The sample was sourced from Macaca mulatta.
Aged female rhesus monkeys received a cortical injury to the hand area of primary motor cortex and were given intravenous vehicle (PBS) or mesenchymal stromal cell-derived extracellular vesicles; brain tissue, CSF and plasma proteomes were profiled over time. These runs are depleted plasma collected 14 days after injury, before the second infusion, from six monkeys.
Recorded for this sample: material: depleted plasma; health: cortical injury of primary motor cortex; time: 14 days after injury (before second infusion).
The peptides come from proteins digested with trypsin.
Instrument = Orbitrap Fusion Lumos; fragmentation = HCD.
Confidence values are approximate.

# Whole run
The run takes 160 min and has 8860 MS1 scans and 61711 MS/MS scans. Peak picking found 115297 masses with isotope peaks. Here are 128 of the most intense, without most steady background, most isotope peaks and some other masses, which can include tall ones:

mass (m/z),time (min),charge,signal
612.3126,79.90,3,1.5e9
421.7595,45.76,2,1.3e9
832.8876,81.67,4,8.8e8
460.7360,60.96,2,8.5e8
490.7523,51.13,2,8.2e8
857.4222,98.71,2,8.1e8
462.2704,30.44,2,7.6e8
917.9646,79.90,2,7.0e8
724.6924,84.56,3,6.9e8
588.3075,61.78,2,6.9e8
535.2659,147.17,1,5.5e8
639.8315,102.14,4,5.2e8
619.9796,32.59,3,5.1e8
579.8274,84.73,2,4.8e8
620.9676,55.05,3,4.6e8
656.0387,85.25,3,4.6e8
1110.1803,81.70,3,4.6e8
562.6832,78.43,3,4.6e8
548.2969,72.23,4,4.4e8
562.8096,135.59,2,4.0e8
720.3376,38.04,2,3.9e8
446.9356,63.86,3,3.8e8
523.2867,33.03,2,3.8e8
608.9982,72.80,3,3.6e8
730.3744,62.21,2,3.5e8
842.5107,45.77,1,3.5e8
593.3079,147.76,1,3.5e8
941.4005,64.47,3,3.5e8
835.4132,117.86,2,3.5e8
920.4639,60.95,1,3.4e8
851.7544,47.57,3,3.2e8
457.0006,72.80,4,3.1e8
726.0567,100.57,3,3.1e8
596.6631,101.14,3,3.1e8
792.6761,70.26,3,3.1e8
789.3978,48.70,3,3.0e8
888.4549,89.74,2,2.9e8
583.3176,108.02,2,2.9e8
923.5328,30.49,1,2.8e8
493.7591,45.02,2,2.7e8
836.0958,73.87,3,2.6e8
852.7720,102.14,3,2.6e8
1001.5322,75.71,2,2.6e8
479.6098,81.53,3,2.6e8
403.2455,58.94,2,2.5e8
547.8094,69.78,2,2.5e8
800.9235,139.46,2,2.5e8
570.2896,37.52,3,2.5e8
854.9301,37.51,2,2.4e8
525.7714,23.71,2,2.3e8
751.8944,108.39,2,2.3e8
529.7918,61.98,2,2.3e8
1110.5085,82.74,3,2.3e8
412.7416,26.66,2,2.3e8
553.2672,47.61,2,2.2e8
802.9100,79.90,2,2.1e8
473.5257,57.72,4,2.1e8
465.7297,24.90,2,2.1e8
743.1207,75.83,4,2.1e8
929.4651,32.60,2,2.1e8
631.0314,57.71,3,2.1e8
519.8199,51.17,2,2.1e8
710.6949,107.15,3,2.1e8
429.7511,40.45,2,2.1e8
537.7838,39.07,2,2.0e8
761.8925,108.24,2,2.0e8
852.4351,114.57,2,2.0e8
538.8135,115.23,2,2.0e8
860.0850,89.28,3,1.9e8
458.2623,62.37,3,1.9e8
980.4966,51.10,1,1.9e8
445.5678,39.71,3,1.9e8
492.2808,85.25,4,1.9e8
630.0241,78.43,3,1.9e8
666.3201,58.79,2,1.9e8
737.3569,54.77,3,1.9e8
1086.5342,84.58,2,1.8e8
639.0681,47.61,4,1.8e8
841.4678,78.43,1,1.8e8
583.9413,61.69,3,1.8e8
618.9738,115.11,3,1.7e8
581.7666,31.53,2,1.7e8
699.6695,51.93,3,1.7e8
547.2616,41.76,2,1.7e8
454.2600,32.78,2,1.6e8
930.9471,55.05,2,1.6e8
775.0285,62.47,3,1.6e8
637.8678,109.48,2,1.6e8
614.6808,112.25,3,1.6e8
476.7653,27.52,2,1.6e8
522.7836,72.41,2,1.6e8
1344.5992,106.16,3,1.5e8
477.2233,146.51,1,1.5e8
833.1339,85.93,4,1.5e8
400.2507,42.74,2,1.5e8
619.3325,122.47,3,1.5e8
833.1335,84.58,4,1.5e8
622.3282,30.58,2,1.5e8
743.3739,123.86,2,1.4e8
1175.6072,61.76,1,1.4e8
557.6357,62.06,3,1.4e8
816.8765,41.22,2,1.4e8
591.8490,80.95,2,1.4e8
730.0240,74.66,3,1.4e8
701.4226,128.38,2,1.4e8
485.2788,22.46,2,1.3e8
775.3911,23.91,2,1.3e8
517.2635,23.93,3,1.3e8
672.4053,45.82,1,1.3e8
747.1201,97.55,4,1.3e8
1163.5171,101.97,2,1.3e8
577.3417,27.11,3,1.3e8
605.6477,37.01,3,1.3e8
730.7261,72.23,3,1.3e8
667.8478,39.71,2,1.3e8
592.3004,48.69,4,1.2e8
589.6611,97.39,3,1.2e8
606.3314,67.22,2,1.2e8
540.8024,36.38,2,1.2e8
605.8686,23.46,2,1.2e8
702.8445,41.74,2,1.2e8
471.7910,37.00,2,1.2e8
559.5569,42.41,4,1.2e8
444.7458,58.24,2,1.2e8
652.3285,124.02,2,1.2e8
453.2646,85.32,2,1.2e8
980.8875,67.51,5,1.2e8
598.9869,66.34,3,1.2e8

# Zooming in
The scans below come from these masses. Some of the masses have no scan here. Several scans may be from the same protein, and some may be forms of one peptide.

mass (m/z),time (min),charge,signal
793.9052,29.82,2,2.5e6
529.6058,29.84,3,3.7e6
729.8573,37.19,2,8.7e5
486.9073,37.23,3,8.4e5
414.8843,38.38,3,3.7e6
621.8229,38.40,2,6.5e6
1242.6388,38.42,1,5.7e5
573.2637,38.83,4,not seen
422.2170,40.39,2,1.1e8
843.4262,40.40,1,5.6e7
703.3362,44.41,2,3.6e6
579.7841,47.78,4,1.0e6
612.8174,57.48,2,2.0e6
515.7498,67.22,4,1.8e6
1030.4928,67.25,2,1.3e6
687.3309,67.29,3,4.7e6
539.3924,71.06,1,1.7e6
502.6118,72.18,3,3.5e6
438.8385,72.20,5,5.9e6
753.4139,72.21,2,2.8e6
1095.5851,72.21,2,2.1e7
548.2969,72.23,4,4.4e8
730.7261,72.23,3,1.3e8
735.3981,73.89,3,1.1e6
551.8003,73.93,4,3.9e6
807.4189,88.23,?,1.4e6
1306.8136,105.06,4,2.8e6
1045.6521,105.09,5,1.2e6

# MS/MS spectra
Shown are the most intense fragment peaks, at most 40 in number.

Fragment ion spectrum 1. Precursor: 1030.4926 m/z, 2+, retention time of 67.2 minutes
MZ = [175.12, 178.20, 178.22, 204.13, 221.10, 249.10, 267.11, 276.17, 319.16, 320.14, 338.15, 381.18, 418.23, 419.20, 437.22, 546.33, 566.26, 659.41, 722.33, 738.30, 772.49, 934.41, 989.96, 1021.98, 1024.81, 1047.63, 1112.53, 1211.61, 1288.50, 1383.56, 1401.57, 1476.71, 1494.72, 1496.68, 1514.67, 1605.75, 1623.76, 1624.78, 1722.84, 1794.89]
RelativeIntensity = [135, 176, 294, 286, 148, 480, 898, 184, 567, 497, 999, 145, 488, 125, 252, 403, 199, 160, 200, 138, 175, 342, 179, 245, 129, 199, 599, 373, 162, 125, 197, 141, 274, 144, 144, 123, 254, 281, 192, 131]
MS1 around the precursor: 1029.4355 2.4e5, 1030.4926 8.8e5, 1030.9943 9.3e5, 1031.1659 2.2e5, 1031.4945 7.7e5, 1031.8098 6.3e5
Ranking:
#1 EHAVEGDC(cam)DFQLLKVN(deam)GK (0.98)
Source protein: Alpha-2-HS-glycoprotein (AHSG, F6WRS6)
Peak identities: y2 (204.13), y3 (319.16), y4 (418.23), y5 (546.33), y6 (659.41), y7 (772.49), y9 (1047.63), y13 (1494.72), y14 (1623.76), y15 (1722.84), b2 (267.11), b3 (338.15), b4 (437.22), b5 (566.26), b7 (738.30), b11 (1288.50), b12 (1401.57), b13 (1514.67), y13-H2O (1476.71), y14-H2O (1605.75), b2-H2O (249.10), b3-H2O (320.14), b4-H2O (419.20), b12-H2O (1383.56), b13-H2O (1496.68), precursor-NH3^2 (1021.98), y14 M+1 (1624.78)

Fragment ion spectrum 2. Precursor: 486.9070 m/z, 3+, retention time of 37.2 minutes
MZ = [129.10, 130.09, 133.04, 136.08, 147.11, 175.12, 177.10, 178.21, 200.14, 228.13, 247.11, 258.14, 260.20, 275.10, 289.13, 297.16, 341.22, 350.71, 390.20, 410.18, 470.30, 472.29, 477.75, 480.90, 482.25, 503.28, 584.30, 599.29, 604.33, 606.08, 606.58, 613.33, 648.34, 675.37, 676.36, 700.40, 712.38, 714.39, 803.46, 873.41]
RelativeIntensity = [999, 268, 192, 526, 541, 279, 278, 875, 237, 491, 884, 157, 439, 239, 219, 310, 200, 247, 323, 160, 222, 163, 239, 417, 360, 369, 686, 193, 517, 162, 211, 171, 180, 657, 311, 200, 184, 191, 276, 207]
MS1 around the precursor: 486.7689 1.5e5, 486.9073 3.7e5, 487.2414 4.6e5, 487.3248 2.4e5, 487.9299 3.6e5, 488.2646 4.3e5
Ranking:
#1 QYGFC(cam)KATLNEK (0.99)
Source protein: Alpha-2-HS-glycoprotein (AHSG, F6WRS6)
Peak identities: y1 (147.11), y3 (390.20), y4 (503.28), y5 (604.33), y6 (675.37), y7 (803.46), y8^2 (482.25), y10^2 (584.30), y1-H2O (129.10), y1-NH3 (130.09), y2-H2O (258.14), b2-NH3 (275.10), precursor-H2O^3 (480.90), imm C(cam) (133.04), imm Y (136.08)

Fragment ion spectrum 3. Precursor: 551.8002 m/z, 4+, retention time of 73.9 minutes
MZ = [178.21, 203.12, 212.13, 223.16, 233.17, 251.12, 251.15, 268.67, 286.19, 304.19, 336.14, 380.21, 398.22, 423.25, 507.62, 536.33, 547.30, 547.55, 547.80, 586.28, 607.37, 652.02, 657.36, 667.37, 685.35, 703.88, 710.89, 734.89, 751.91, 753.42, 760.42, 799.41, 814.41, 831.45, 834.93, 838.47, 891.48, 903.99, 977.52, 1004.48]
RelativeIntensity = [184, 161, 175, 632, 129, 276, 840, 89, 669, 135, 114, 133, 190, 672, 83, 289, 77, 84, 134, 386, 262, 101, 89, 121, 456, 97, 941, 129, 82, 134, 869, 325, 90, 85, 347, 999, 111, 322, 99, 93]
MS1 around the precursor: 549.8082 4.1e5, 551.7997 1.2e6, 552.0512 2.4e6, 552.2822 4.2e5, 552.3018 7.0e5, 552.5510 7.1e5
Ranking:
#1 HLFMGVVSLRSPSGEALHPR(me) (0.90)
Source protein: Alpha-2-HS-glycoprotein (AHSG, F6WRS6)
Peak identities: y2 (286.19), y3 (423.25), y3^2 (212.13), y4 (536.33), y4^2 (268.67), y5 (607.37), y5^2 (304.19), y9 (977.52), y12^2 (667.37), y13^2 (710.89), y14^2 (760.42), y16^2 (838.47), y17^2 (903.99), y18^3 (652.02), b2 (251.15), b3 (398.22), b5 (586.28), b6 (685.35), b14^2 (734.89), b15^2 (799.41), b16^2 (834.93), b17^2 (891.48), y14-NH3^2 (751.91), b3-H2O (380.21), a2 (223.16), a6 (657.36), precursor-H2O^4 (547.30), precursor-NH3^4 (547.55), int FMG (336.14), precursor-NH3^4 M+1 (547.80)

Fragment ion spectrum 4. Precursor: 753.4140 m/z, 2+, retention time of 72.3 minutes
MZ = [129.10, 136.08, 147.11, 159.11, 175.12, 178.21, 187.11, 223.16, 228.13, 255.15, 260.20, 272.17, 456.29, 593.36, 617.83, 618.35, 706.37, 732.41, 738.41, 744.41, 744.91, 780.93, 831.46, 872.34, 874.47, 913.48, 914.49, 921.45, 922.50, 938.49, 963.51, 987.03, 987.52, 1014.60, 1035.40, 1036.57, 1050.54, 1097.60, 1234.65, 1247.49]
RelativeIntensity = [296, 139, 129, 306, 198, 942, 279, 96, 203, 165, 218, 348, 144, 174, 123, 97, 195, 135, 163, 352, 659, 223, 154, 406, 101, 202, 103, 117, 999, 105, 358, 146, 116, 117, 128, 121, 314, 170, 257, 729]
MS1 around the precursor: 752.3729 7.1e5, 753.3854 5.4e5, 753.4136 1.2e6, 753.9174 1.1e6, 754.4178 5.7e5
Ranking:
#1 VSLRSPSGEALHPR (0.99)
Source protein: Alpha-2-HS-glycoprotein (AHSG, F6WRS6)
Peak identities: y1 (175.12), y2 (272.17), y5 (593.36), y9 (963.51), y10 (1050.54), b2 (187.11), b4 (456.29), b9 (913.48), b11 (1097.60), b12 (1234.65), b12^2 (617.83), y2-NH3 (255.15), a2 (159.11), precursor-H2O^2 (744.41), precursor-NH3^2 (744.91)

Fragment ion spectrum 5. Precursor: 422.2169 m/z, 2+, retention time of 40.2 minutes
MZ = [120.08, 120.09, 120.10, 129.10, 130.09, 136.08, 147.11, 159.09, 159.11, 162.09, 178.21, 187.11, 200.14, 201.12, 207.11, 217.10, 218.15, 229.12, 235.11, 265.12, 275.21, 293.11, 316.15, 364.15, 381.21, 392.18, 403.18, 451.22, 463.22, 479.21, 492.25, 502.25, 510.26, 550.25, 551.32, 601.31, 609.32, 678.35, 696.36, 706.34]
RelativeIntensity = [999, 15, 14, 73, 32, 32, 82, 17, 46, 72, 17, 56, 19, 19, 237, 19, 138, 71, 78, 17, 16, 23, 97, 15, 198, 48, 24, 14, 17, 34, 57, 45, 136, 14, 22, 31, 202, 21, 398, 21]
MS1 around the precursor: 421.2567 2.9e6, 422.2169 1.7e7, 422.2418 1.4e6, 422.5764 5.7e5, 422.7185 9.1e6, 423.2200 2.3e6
Ranking:
#1 FSVEYAK (0.99)
Source protein: Alpha-2-HS-glycoprotein (AHSG, F6WRS6)
Peak identities: y1 (147.11), y2 (218.15), y3 (381.21), y4 (510.26), y5 (609.32), y6 (696.36), b2 (235.11), b4 (463.22), y1-H2O (129.10), y1-NH3 (130.09), y2-H2O (200.14), y2-NH3 (201.12), y4-H2O (492.25), y6-H2O (678.35), b2-H2O (217.10), a2 (207.11), int SV-CO (159.11), int SV (187.11), int VE (229.12), int EY-CO (265.12), int EY (293.11), int SVE (316.15), int EYA (364.15), int VEY (392.18), int SVEY (479.21), imm F (120.08), imm Y (136.08)
Likely co-fragmented peptide: MRDVVLFEKK/3 at m/z 422.24, with y2 (275.21), b3 (403.18), b4 (502.25), y4 (551.32), b5 (601.31)

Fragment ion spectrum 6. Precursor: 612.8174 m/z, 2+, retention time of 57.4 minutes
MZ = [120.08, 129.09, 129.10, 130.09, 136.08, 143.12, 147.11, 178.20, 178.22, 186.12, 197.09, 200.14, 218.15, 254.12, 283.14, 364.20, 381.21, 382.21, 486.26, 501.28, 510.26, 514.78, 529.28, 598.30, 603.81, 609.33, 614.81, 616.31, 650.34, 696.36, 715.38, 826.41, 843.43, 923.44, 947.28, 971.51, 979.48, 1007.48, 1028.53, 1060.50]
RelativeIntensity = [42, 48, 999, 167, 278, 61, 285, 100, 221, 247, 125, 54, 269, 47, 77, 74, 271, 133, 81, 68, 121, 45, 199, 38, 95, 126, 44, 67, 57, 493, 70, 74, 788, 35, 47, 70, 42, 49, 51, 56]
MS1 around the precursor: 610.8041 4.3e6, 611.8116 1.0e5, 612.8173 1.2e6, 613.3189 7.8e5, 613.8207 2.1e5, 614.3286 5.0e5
Against scan 5, this peptide measures about 381.20 Da heavier. The peaks in common include scan 5's y1, y2, y3, y4, y5 and y6. Shifted by that mass: scan 5's b2 to 616.31 (b6 here).
Ranking:
#1 VN(-nh3)GKFSVEYAK (0.75)
Source protein: Alpha-2-HS-glycoprotein (AHSG, F6WRS6), if the peptide is right
Peak identities: y1 (147.11), y2 (218.15), y3 (381.21), y4 (510.26), y5 (609.33), y6 (696.36), y7 (843.43), y8 (971.51), y8^2 (486.26), y9^2 (514.78), b2 (197.09), b3 (254.12), b4 (382.21), b5 (529.28), b6 (616.31), b7 (715.38), b9 (1007.48), y1-H2O (129.10), y1-NH3 (130.09), y2-H2O (200.14), b4-H2O (364.20), b6-H2O (598.30), b8-H2O (826.41), a5 (501.28), a9 (979.48), precursor-H2O^2 (603.81), int GK (186.12), int N(-nh3)GK (283.14), imm F (120.08), imm Y (136.08)

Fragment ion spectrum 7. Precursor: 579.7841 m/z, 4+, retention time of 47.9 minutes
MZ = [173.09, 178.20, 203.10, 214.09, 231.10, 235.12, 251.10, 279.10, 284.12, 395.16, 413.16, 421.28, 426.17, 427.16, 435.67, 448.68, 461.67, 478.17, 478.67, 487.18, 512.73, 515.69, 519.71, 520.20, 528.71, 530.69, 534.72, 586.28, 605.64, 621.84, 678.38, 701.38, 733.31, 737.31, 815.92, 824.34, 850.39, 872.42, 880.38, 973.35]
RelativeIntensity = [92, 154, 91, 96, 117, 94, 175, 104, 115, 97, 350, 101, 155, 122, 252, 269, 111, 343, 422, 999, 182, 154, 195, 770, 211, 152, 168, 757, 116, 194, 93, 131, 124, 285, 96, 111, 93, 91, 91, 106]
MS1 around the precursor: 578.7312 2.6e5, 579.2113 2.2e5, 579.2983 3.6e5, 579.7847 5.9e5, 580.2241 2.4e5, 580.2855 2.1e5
Ranking:
#1 EATEAANC(cam)NLLAKKQYGFC(cam)K (0.60)
Source protein: Alpha-2-HS-glycoprotein (AHSG, F6WRS6), if the peptide is right
Peak identities: y10^2 (621.84), y11^2 (678.38), y14^2 (872.42), y15^3 (605.64), b3-H2O (284.12), b4-H2O (413.16), a2 (173.09)
Likely co-fragmented peptide: DYFM(ox)PC(cam)PGR/2 at m/z 579.74, with b2 (279.10), b3 (426.17), y5 (586.28), y6 (733.31), y7 (880.38)

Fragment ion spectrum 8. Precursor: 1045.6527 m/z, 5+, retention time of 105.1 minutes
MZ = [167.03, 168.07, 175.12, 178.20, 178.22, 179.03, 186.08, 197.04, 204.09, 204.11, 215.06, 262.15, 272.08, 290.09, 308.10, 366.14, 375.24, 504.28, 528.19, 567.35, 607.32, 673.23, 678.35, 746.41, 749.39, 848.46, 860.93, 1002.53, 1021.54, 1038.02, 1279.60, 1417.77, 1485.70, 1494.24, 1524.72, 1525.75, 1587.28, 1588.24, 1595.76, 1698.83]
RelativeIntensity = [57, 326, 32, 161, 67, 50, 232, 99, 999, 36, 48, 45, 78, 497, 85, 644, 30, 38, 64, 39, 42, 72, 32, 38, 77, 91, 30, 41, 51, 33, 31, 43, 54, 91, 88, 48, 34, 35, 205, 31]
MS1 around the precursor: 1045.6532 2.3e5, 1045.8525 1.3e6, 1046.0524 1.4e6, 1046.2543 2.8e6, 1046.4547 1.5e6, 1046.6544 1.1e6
Ranking:
#1 VVHAAEAAVTAFNAQNN(HexNAc4Hex5NeuGc2)GSNFQLEEISR (0.90)
Source protein: Alpha-2-HS-glycoprotein (AHSG, F6WRS6)
Peak identities: y1 (175.12), y2 (262.15), y3 (375.24), y4 (504.28), y6 (746.41), y8 (1021.54), b6 (607.32), b7 (678.35), b8 (749.39), b9 (848.46), b11-H2O (1002.53), HexNAc-2H2O (168.07), HexNAc-H2O (186.08), HexNAc (204.09), NeuGc-H2O (290.09), NeuGc (308.10), HexHexNAc (366.14), Hex2HexNAc (528.19), Y0^2 (1494.24), Y1^2 (1595.76)

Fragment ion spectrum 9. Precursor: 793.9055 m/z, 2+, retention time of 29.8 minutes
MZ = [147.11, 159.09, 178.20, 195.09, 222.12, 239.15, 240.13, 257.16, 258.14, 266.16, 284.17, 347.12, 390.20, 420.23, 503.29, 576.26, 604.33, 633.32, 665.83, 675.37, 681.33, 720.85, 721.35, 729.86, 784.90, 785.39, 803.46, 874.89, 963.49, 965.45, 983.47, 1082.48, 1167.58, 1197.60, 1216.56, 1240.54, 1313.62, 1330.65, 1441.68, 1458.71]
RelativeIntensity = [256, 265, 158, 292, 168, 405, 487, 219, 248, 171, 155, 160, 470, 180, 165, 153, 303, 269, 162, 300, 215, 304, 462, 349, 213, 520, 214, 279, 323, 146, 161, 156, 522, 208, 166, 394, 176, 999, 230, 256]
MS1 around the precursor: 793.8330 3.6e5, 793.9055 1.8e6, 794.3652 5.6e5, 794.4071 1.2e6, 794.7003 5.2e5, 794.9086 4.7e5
Against scan 2, the neutral mass is about 128.10 Da heavier. The peaks in common include scan 2's y1, y3, y4, y5, y6 and y7.
Ranking:
#1 KQYGFC(cam)KATLNEK (0.99)
Source protein: Alpha-2-HS-glycoprotein (AHSG, F6WRS6)
Peak identities: y1 (147.11), y3 (390.20), y4 (503.29), y5 (604.33), y6 (675.37), y7 (803.46), y8 (963.49), y10 (1167.58), y11 (1330.65), y11^2 (665.83), y12 (1458.71), y12^2 (729.86), b2 (257.16), b3 (420.23), b8 (983.47), b10 (1197.60), b12^2 (720.85), y2-H2O (258.14), y11-NH3 (1313.62), y12-NH3 (1441.68), y12-NH3^2 (721.35), b2-H2O (239.15), b2-NH3 (240.13), precursor-H2O^2 (784.90), precursor-NH3^2 (785.39)

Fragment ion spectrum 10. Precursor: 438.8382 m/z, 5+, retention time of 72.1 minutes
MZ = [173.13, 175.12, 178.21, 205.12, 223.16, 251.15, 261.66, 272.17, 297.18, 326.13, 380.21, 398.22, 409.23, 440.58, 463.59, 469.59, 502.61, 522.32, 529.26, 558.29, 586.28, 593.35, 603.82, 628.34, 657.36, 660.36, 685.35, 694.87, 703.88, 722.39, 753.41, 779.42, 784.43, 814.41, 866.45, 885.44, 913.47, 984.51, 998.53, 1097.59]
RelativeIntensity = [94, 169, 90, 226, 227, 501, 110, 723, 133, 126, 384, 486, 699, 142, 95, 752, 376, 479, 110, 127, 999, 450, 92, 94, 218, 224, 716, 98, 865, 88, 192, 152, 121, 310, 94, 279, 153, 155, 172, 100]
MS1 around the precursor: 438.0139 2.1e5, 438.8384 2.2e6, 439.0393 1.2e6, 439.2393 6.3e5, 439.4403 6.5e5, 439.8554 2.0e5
Relative to scan 3, the neutral mass is about 14.02 Da lighter. Recurring here: scan 3's b2, b3, b5 and b6. Moved by the same mass, divided by the ion's charge: that scan's y2 to 272.17, y3 to 409.23, y3^2 to 205.12, y4 to 522.32, y4^2 to 261.66.
Ranking:
#1 HLFMGVVSLRSPSGEALHPR (0.99)
Source protein: Alpha-2-HS-glycoprotein (AHSG, F6WRS6)
Peak identities: y1 (175.12), y2 (272.17), y3 (409.23), y3^2 (205.12), y4 (522.32), y4^2 (261.66), y5 (593.35), y5^2 (297.18), y6 (722.39), y7 (779.42), y8 (866.45), y11^2 (603.82), y12^2 (660.36), y12^3 (440.58), y13^2 (703.88), y13^3 (469.59), y14^2 (753.41), y14^3 (502.61), b2 (251.15), b3 (398.22), b4 (529.26), b5 (586.28), b6 (685.35), y13-H2O^2 (694.87), b3-H2O (380.21), a2 (223.16), a5 (558.29), a6 (657.36)

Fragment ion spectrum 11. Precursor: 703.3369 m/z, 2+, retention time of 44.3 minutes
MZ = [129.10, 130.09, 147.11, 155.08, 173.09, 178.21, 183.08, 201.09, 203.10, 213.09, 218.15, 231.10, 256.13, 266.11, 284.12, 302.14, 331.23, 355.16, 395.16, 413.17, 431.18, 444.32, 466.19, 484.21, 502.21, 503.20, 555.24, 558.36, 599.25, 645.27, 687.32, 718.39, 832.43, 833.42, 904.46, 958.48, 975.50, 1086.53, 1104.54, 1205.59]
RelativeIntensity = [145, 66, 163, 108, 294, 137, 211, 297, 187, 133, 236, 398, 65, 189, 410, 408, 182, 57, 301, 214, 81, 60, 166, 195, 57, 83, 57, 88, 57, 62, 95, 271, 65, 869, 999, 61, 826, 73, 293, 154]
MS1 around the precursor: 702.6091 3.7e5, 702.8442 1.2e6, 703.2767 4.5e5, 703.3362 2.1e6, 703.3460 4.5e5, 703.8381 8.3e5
Ranking:
#1 EATEAAN(deam)C(cam)NLLAK (0.99)
Source protein: Alpha-2-HS-glycoprotein (AHSG, F6WRS6)
Peak identities: y1 (147.11), y2 (218.15), y3 (331.23), y4 (444.32), y5 (558.36), y6 (718.39), y7 (833.42), y8 (904.46), y9 (975.50), y10 (1104.54), y11 (1205.59), b2 (201.09), b3 (302.14), b4 (431.18), b5 (502.21), y1-H2O (129.10), y1-NH3 (130.09), y9-NH3 (958.48), y10-H2O (1086.53), b2-H2O (183.08), b3-H2O (284.12), b4-H2O (413.17), b5-H2O (484.21), b6-H2O (555.24), a2 (173.09), int TE-CO (203.10), int TE-H2O (213.09), int TE (231.10)

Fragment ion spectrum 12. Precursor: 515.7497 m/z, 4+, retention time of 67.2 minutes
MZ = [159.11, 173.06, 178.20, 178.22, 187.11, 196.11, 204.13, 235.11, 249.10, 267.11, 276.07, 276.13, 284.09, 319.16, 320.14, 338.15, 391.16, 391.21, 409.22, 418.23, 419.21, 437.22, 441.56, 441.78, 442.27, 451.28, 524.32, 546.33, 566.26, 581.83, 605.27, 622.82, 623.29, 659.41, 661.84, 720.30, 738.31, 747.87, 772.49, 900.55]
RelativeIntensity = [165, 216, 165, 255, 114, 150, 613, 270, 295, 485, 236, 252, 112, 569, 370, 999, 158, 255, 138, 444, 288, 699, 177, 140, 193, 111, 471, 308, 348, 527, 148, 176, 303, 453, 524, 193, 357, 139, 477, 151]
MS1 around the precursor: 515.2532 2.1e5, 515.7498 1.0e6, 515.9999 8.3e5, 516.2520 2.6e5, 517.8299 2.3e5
Same neutral mass as scan 1, in a different charge state and at about the same time. Shared peaks include scan 1's b5, b7, y2, y3, y4, y5, y6 and y7.
Ranking:
#1 EHAVEGDC(cam)DFQLLKVN(deam)GK (0.99)
Source protein: Alpha-2-HS-glycoprotein (AHSG, F6WRS6)
Peak identities: y2 (204.13), y3 (319.16), y4 (418.23), y5 (546.33), y6 (659.41), y7 (772.49), y8 (900.55), y9^2 (524.32), y10^2 (581.83), y11^2 (661.84), y11^3 (441.56), y13^2 (747.87), b2 (267.11), b3 (338.15), b4 (437.22), b5 (566.26), b6 (623.29), b7 (738.31), y2-NH3 (187.11), y8-NH3^2 (442.27), b2-H2O (249.10), b3-H2O (320.14), b4-H2O (419.21), b6-H2O (605.27), b7-H2O (720.30), a4 (409.22), int GD (173.06), int DC(cam) (276.07), int FQ (276.13), int DFQ (391.16)

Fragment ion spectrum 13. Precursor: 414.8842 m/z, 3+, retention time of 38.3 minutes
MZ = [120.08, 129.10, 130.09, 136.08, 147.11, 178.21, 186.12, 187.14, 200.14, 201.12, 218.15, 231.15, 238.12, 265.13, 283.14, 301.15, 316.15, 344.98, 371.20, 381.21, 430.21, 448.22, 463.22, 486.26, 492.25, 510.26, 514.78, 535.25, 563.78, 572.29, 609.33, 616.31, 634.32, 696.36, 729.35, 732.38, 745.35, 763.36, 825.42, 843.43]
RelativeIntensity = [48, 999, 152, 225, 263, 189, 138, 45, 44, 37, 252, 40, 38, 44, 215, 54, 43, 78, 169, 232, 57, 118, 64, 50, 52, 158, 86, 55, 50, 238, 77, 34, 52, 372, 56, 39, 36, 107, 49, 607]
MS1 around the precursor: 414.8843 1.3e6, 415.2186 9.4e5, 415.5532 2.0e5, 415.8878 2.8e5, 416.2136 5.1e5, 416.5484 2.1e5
Relative to scan 5, this peptide measures about 399.21 Da heavier. Shared peaks include scan 5's y1, y2, y3, y4, y5 and y6. Shifted by that mass: scan 5's b2 to 634.32 (b6 here).
Ranking:
#1 VN(deam)GKFSVEYAK (0.99)
Source protein: Alpha-2-HS-glycoprotein (AHSG, F6WRS6)
Peak identities: y1 (147.11), y2 (218.15), y3 (381.21), y4 (510.26), y5 (609.33), y6 (696.36), y7 (843.43), y8^2 (486.26), y9^2 (514.78), y10^2 (572.29), b6 (634.32), y1-H2O (129.10), y1-NH3 (130.09), y2-H2O (200.14), y2-NH3 (201.12), y4-H2O (492.25), y7-H2O (825.42), y10-NH3^2 (563.78), b6-H2O (616.31), int GK (186.12), int N(deam)GK (301.15), int N(deam)GKF (448.22), int FSVE (463.22), imm F (120.08), imm Y (136.08)

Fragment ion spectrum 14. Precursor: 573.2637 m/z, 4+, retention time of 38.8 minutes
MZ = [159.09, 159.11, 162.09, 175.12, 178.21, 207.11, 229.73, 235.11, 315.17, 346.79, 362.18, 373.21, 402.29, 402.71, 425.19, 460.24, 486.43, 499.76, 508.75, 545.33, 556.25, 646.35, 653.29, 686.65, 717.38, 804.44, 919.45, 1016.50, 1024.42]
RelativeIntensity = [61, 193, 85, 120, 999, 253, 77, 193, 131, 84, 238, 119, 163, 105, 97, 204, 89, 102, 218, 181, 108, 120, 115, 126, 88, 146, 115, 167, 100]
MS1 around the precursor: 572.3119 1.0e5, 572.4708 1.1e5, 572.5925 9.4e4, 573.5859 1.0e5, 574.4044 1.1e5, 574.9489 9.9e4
Ranking:
#1 FSVEYAKC(cam)DSSPDSAEDVRK (0.90)
Source protein: Alpha-2-HS-glycoprotein (AHSG, F6WRS6)
Peak identities: y3 (402.29), y5 (646.35), y6 (717.38), y7^2 (402.71), y8 (919.45), y9 (1016.50), y9^2 (508.75), y12^2 (653.29), b2 (235.11), y5-NH3^2 (315.17), a2 (207.11)

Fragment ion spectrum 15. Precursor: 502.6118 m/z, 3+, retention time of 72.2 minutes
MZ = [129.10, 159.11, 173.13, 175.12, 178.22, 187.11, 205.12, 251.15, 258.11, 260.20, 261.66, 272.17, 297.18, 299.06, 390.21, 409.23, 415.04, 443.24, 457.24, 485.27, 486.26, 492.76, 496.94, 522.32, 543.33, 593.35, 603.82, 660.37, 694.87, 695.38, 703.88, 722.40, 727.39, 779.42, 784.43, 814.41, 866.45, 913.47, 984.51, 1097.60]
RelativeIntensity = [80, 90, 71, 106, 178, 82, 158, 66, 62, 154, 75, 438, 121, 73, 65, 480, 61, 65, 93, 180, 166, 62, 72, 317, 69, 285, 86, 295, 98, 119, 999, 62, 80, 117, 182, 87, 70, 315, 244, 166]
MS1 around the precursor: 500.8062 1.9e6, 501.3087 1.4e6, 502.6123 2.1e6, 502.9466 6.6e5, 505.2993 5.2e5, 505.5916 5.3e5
The same neutral mass as scan 4, in a different charge state and at about the same time. Shared peaks include that scan's b2, b9, b11, y1, y2 and y5.
Ranking:
#1 VSLRSPSGEALHPR (0.99)
Source protein: Alpha-2-HS-glycoprotein (AHSG, F6WRS6)
Peak identities: y1 (175.12), y2 (272.17), y3 (409.23), y3^2 (205.12), y4 (522.32), y4^2 (261.66), y5 (593.35), y5^2 (297.18), y6 (722.40), y7 (779.42), y7^2 (390.21), y8 (866.45), y11^2 (603.82), y12^2 (660.37), y13^2 (703.88), b2 (187.11), b5 (543.33), b8 (784.43), b9 (913.47), b9^2 (457.24), b10 (984.51), b10^2 (492.76), b11 (1097.60), y13-H2O^2 (694.87), a2 (159.11), precursor-NH3^3 (496.94), int LH (251.15), int GEA (258.11), y13-H2O^2 M+1 (695.38)

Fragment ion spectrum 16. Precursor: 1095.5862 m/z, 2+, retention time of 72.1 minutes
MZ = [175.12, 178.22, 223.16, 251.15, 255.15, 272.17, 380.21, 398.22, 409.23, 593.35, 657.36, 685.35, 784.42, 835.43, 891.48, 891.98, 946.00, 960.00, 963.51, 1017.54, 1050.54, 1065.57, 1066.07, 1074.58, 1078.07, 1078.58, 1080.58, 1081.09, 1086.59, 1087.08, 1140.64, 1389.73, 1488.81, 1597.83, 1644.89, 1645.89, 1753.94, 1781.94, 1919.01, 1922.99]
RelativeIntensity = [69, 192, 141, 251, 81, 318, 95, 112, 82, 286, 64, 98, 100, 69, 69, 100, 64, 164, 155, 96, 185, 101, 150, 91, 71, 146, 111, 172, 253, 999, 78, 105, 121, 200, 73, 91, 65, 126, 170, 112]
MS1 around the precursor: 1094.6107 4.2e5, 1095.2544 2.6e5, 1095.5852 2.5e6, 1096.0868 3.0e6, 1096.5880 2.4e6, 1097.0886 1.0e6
The same neutral mass as scan 10, at another charge and at about the same time. The peaks in common include that scan's b2, b3, b6, y1, y2, y3 and y5.
Ranking:
#1 HLFMGVVSLRSPSGEALHPR (0.99)
Source protein: Alpha-2-HS-glycoprotein (AHSG, F6WRS6)
Peak identities: y1 (175.12), y2 (272.17), y3 (409.23), y5 (593.35), y9 (963.51), y10 (1050.54), b2 (251.15), b3 (398.22), b6 (685.35), b7 (784.42), b10 (1140.64), b15 (1597.83), b17 (1781.94), b17^2 (891.48), b18 (1919.01), b18^2 (960.00), y2-NH3 (255.15), y13-NH3 (1389.73), y14-NH3 (1488.81), y16-NH3 (1644.89), y18-NH3 (1922.99), b3-H2O (380.21), a2 (223.16), a6 (657.36), precursor-H2O^2 (1086.59), precursor-NH3^2 (1087.08), b17^2 M+1 (891.98), y16-NH3 M+1 (1645.89)

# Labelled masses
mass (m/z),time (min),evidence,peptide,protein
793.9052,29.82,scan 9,KQYGFC(cam)KATLNEK,AHSG
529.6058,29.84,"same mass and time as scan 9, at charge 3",KQYGFC(cam)KATLNEK,AHSG
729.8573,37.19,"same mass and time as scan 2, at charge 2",QYGFC(cam)KATLNEK,AHSG
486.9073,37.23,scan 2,QYGFC(cam)KATLNEK,AHSG
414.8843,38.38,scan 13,VN(deam)GKFSVEYAK,AHSG
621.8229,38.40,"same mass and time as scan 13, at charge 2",VN(deam)GKFSVEYAK,AHSG
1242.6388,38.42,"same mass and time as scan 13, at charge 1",VN(deam)GKFSVEYAK,AHSG
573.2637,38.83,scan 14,FSVEYAKC(cam)DSSPDSAEDVRK,AHSG
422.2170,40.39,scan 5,FSVEYAK,AHSG
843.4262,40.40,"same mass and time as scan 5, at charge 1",FSVEYAK,AHSG
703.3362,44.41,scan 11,EATEAAN(deam)C(cam)NLLAK,AHSG
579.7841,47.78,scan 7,EATEAANC(cam)NLLAKKQYGFC(cam)K (uncertain),"AHSG, if the peptide is right"
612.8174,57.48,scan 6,VN(-nh3)GKFSVEYAK (uncertain),"AHSG, if the peptide is right"
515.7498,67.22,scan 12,EHAVEGDC(cam)DFQLLKVN(deam)GK,AHSG
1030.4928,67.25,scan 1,EHAVEGDC(cam)DFQLLKVN(deam)GK,AHSG
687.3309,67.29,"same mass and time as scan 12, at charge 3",EHAVEGDC(cam)DFQLLKVN(deam)GK,AHSG
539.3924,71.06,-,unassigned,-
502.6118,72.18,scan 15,VSLRSPSGEALHPR,AHSG
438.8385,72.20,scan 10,HLFMGVVSLRSPSGEALHPR,AHSG
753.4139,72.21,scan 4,VSLRSPSGEALHPR,AHSG
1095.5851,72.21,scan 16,HLFMGVVSLRSPSGEALHPR,AHSG
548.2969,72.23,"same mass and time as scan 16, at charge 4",HLFMGVVSLRSPSGEALHPR,AHSG
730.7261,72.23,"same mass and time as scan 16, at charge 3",HLFMGVVSLRSPSGEALHPR,AHSG
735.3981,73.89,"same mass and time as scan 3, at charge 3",HLFMGVVSLRSPSGEALHPR(me),AHSG
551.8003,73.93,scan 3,HLFMGVVSLRSPSGEALHPR(me),AHSG
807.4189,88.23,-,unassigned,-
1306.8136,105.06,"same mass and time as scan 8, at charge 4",VVHAAEAAVTAFNAQNN(HexNAc4Hex5NeuGc2)GSNFQLEEISR,AHSG
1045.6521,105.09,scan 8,VVHAAEAAVTAFNAQNN(HexNAc4Hex5NeuGc2)GSNFQLEEISR,AHSG

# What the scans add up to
- Scans 1, 2, 3, 4, 5, 8, 9, 10, 11, 12, 13, 14, 15 and 16: 10 peptides of Alpha-2-HS-glycoprotein (AHSG, F6WRS6). These scans cover residues 96-133, 149-176, 201-226 and 307-326 of its 356 residues. Scans 6 and 7 may belong here too.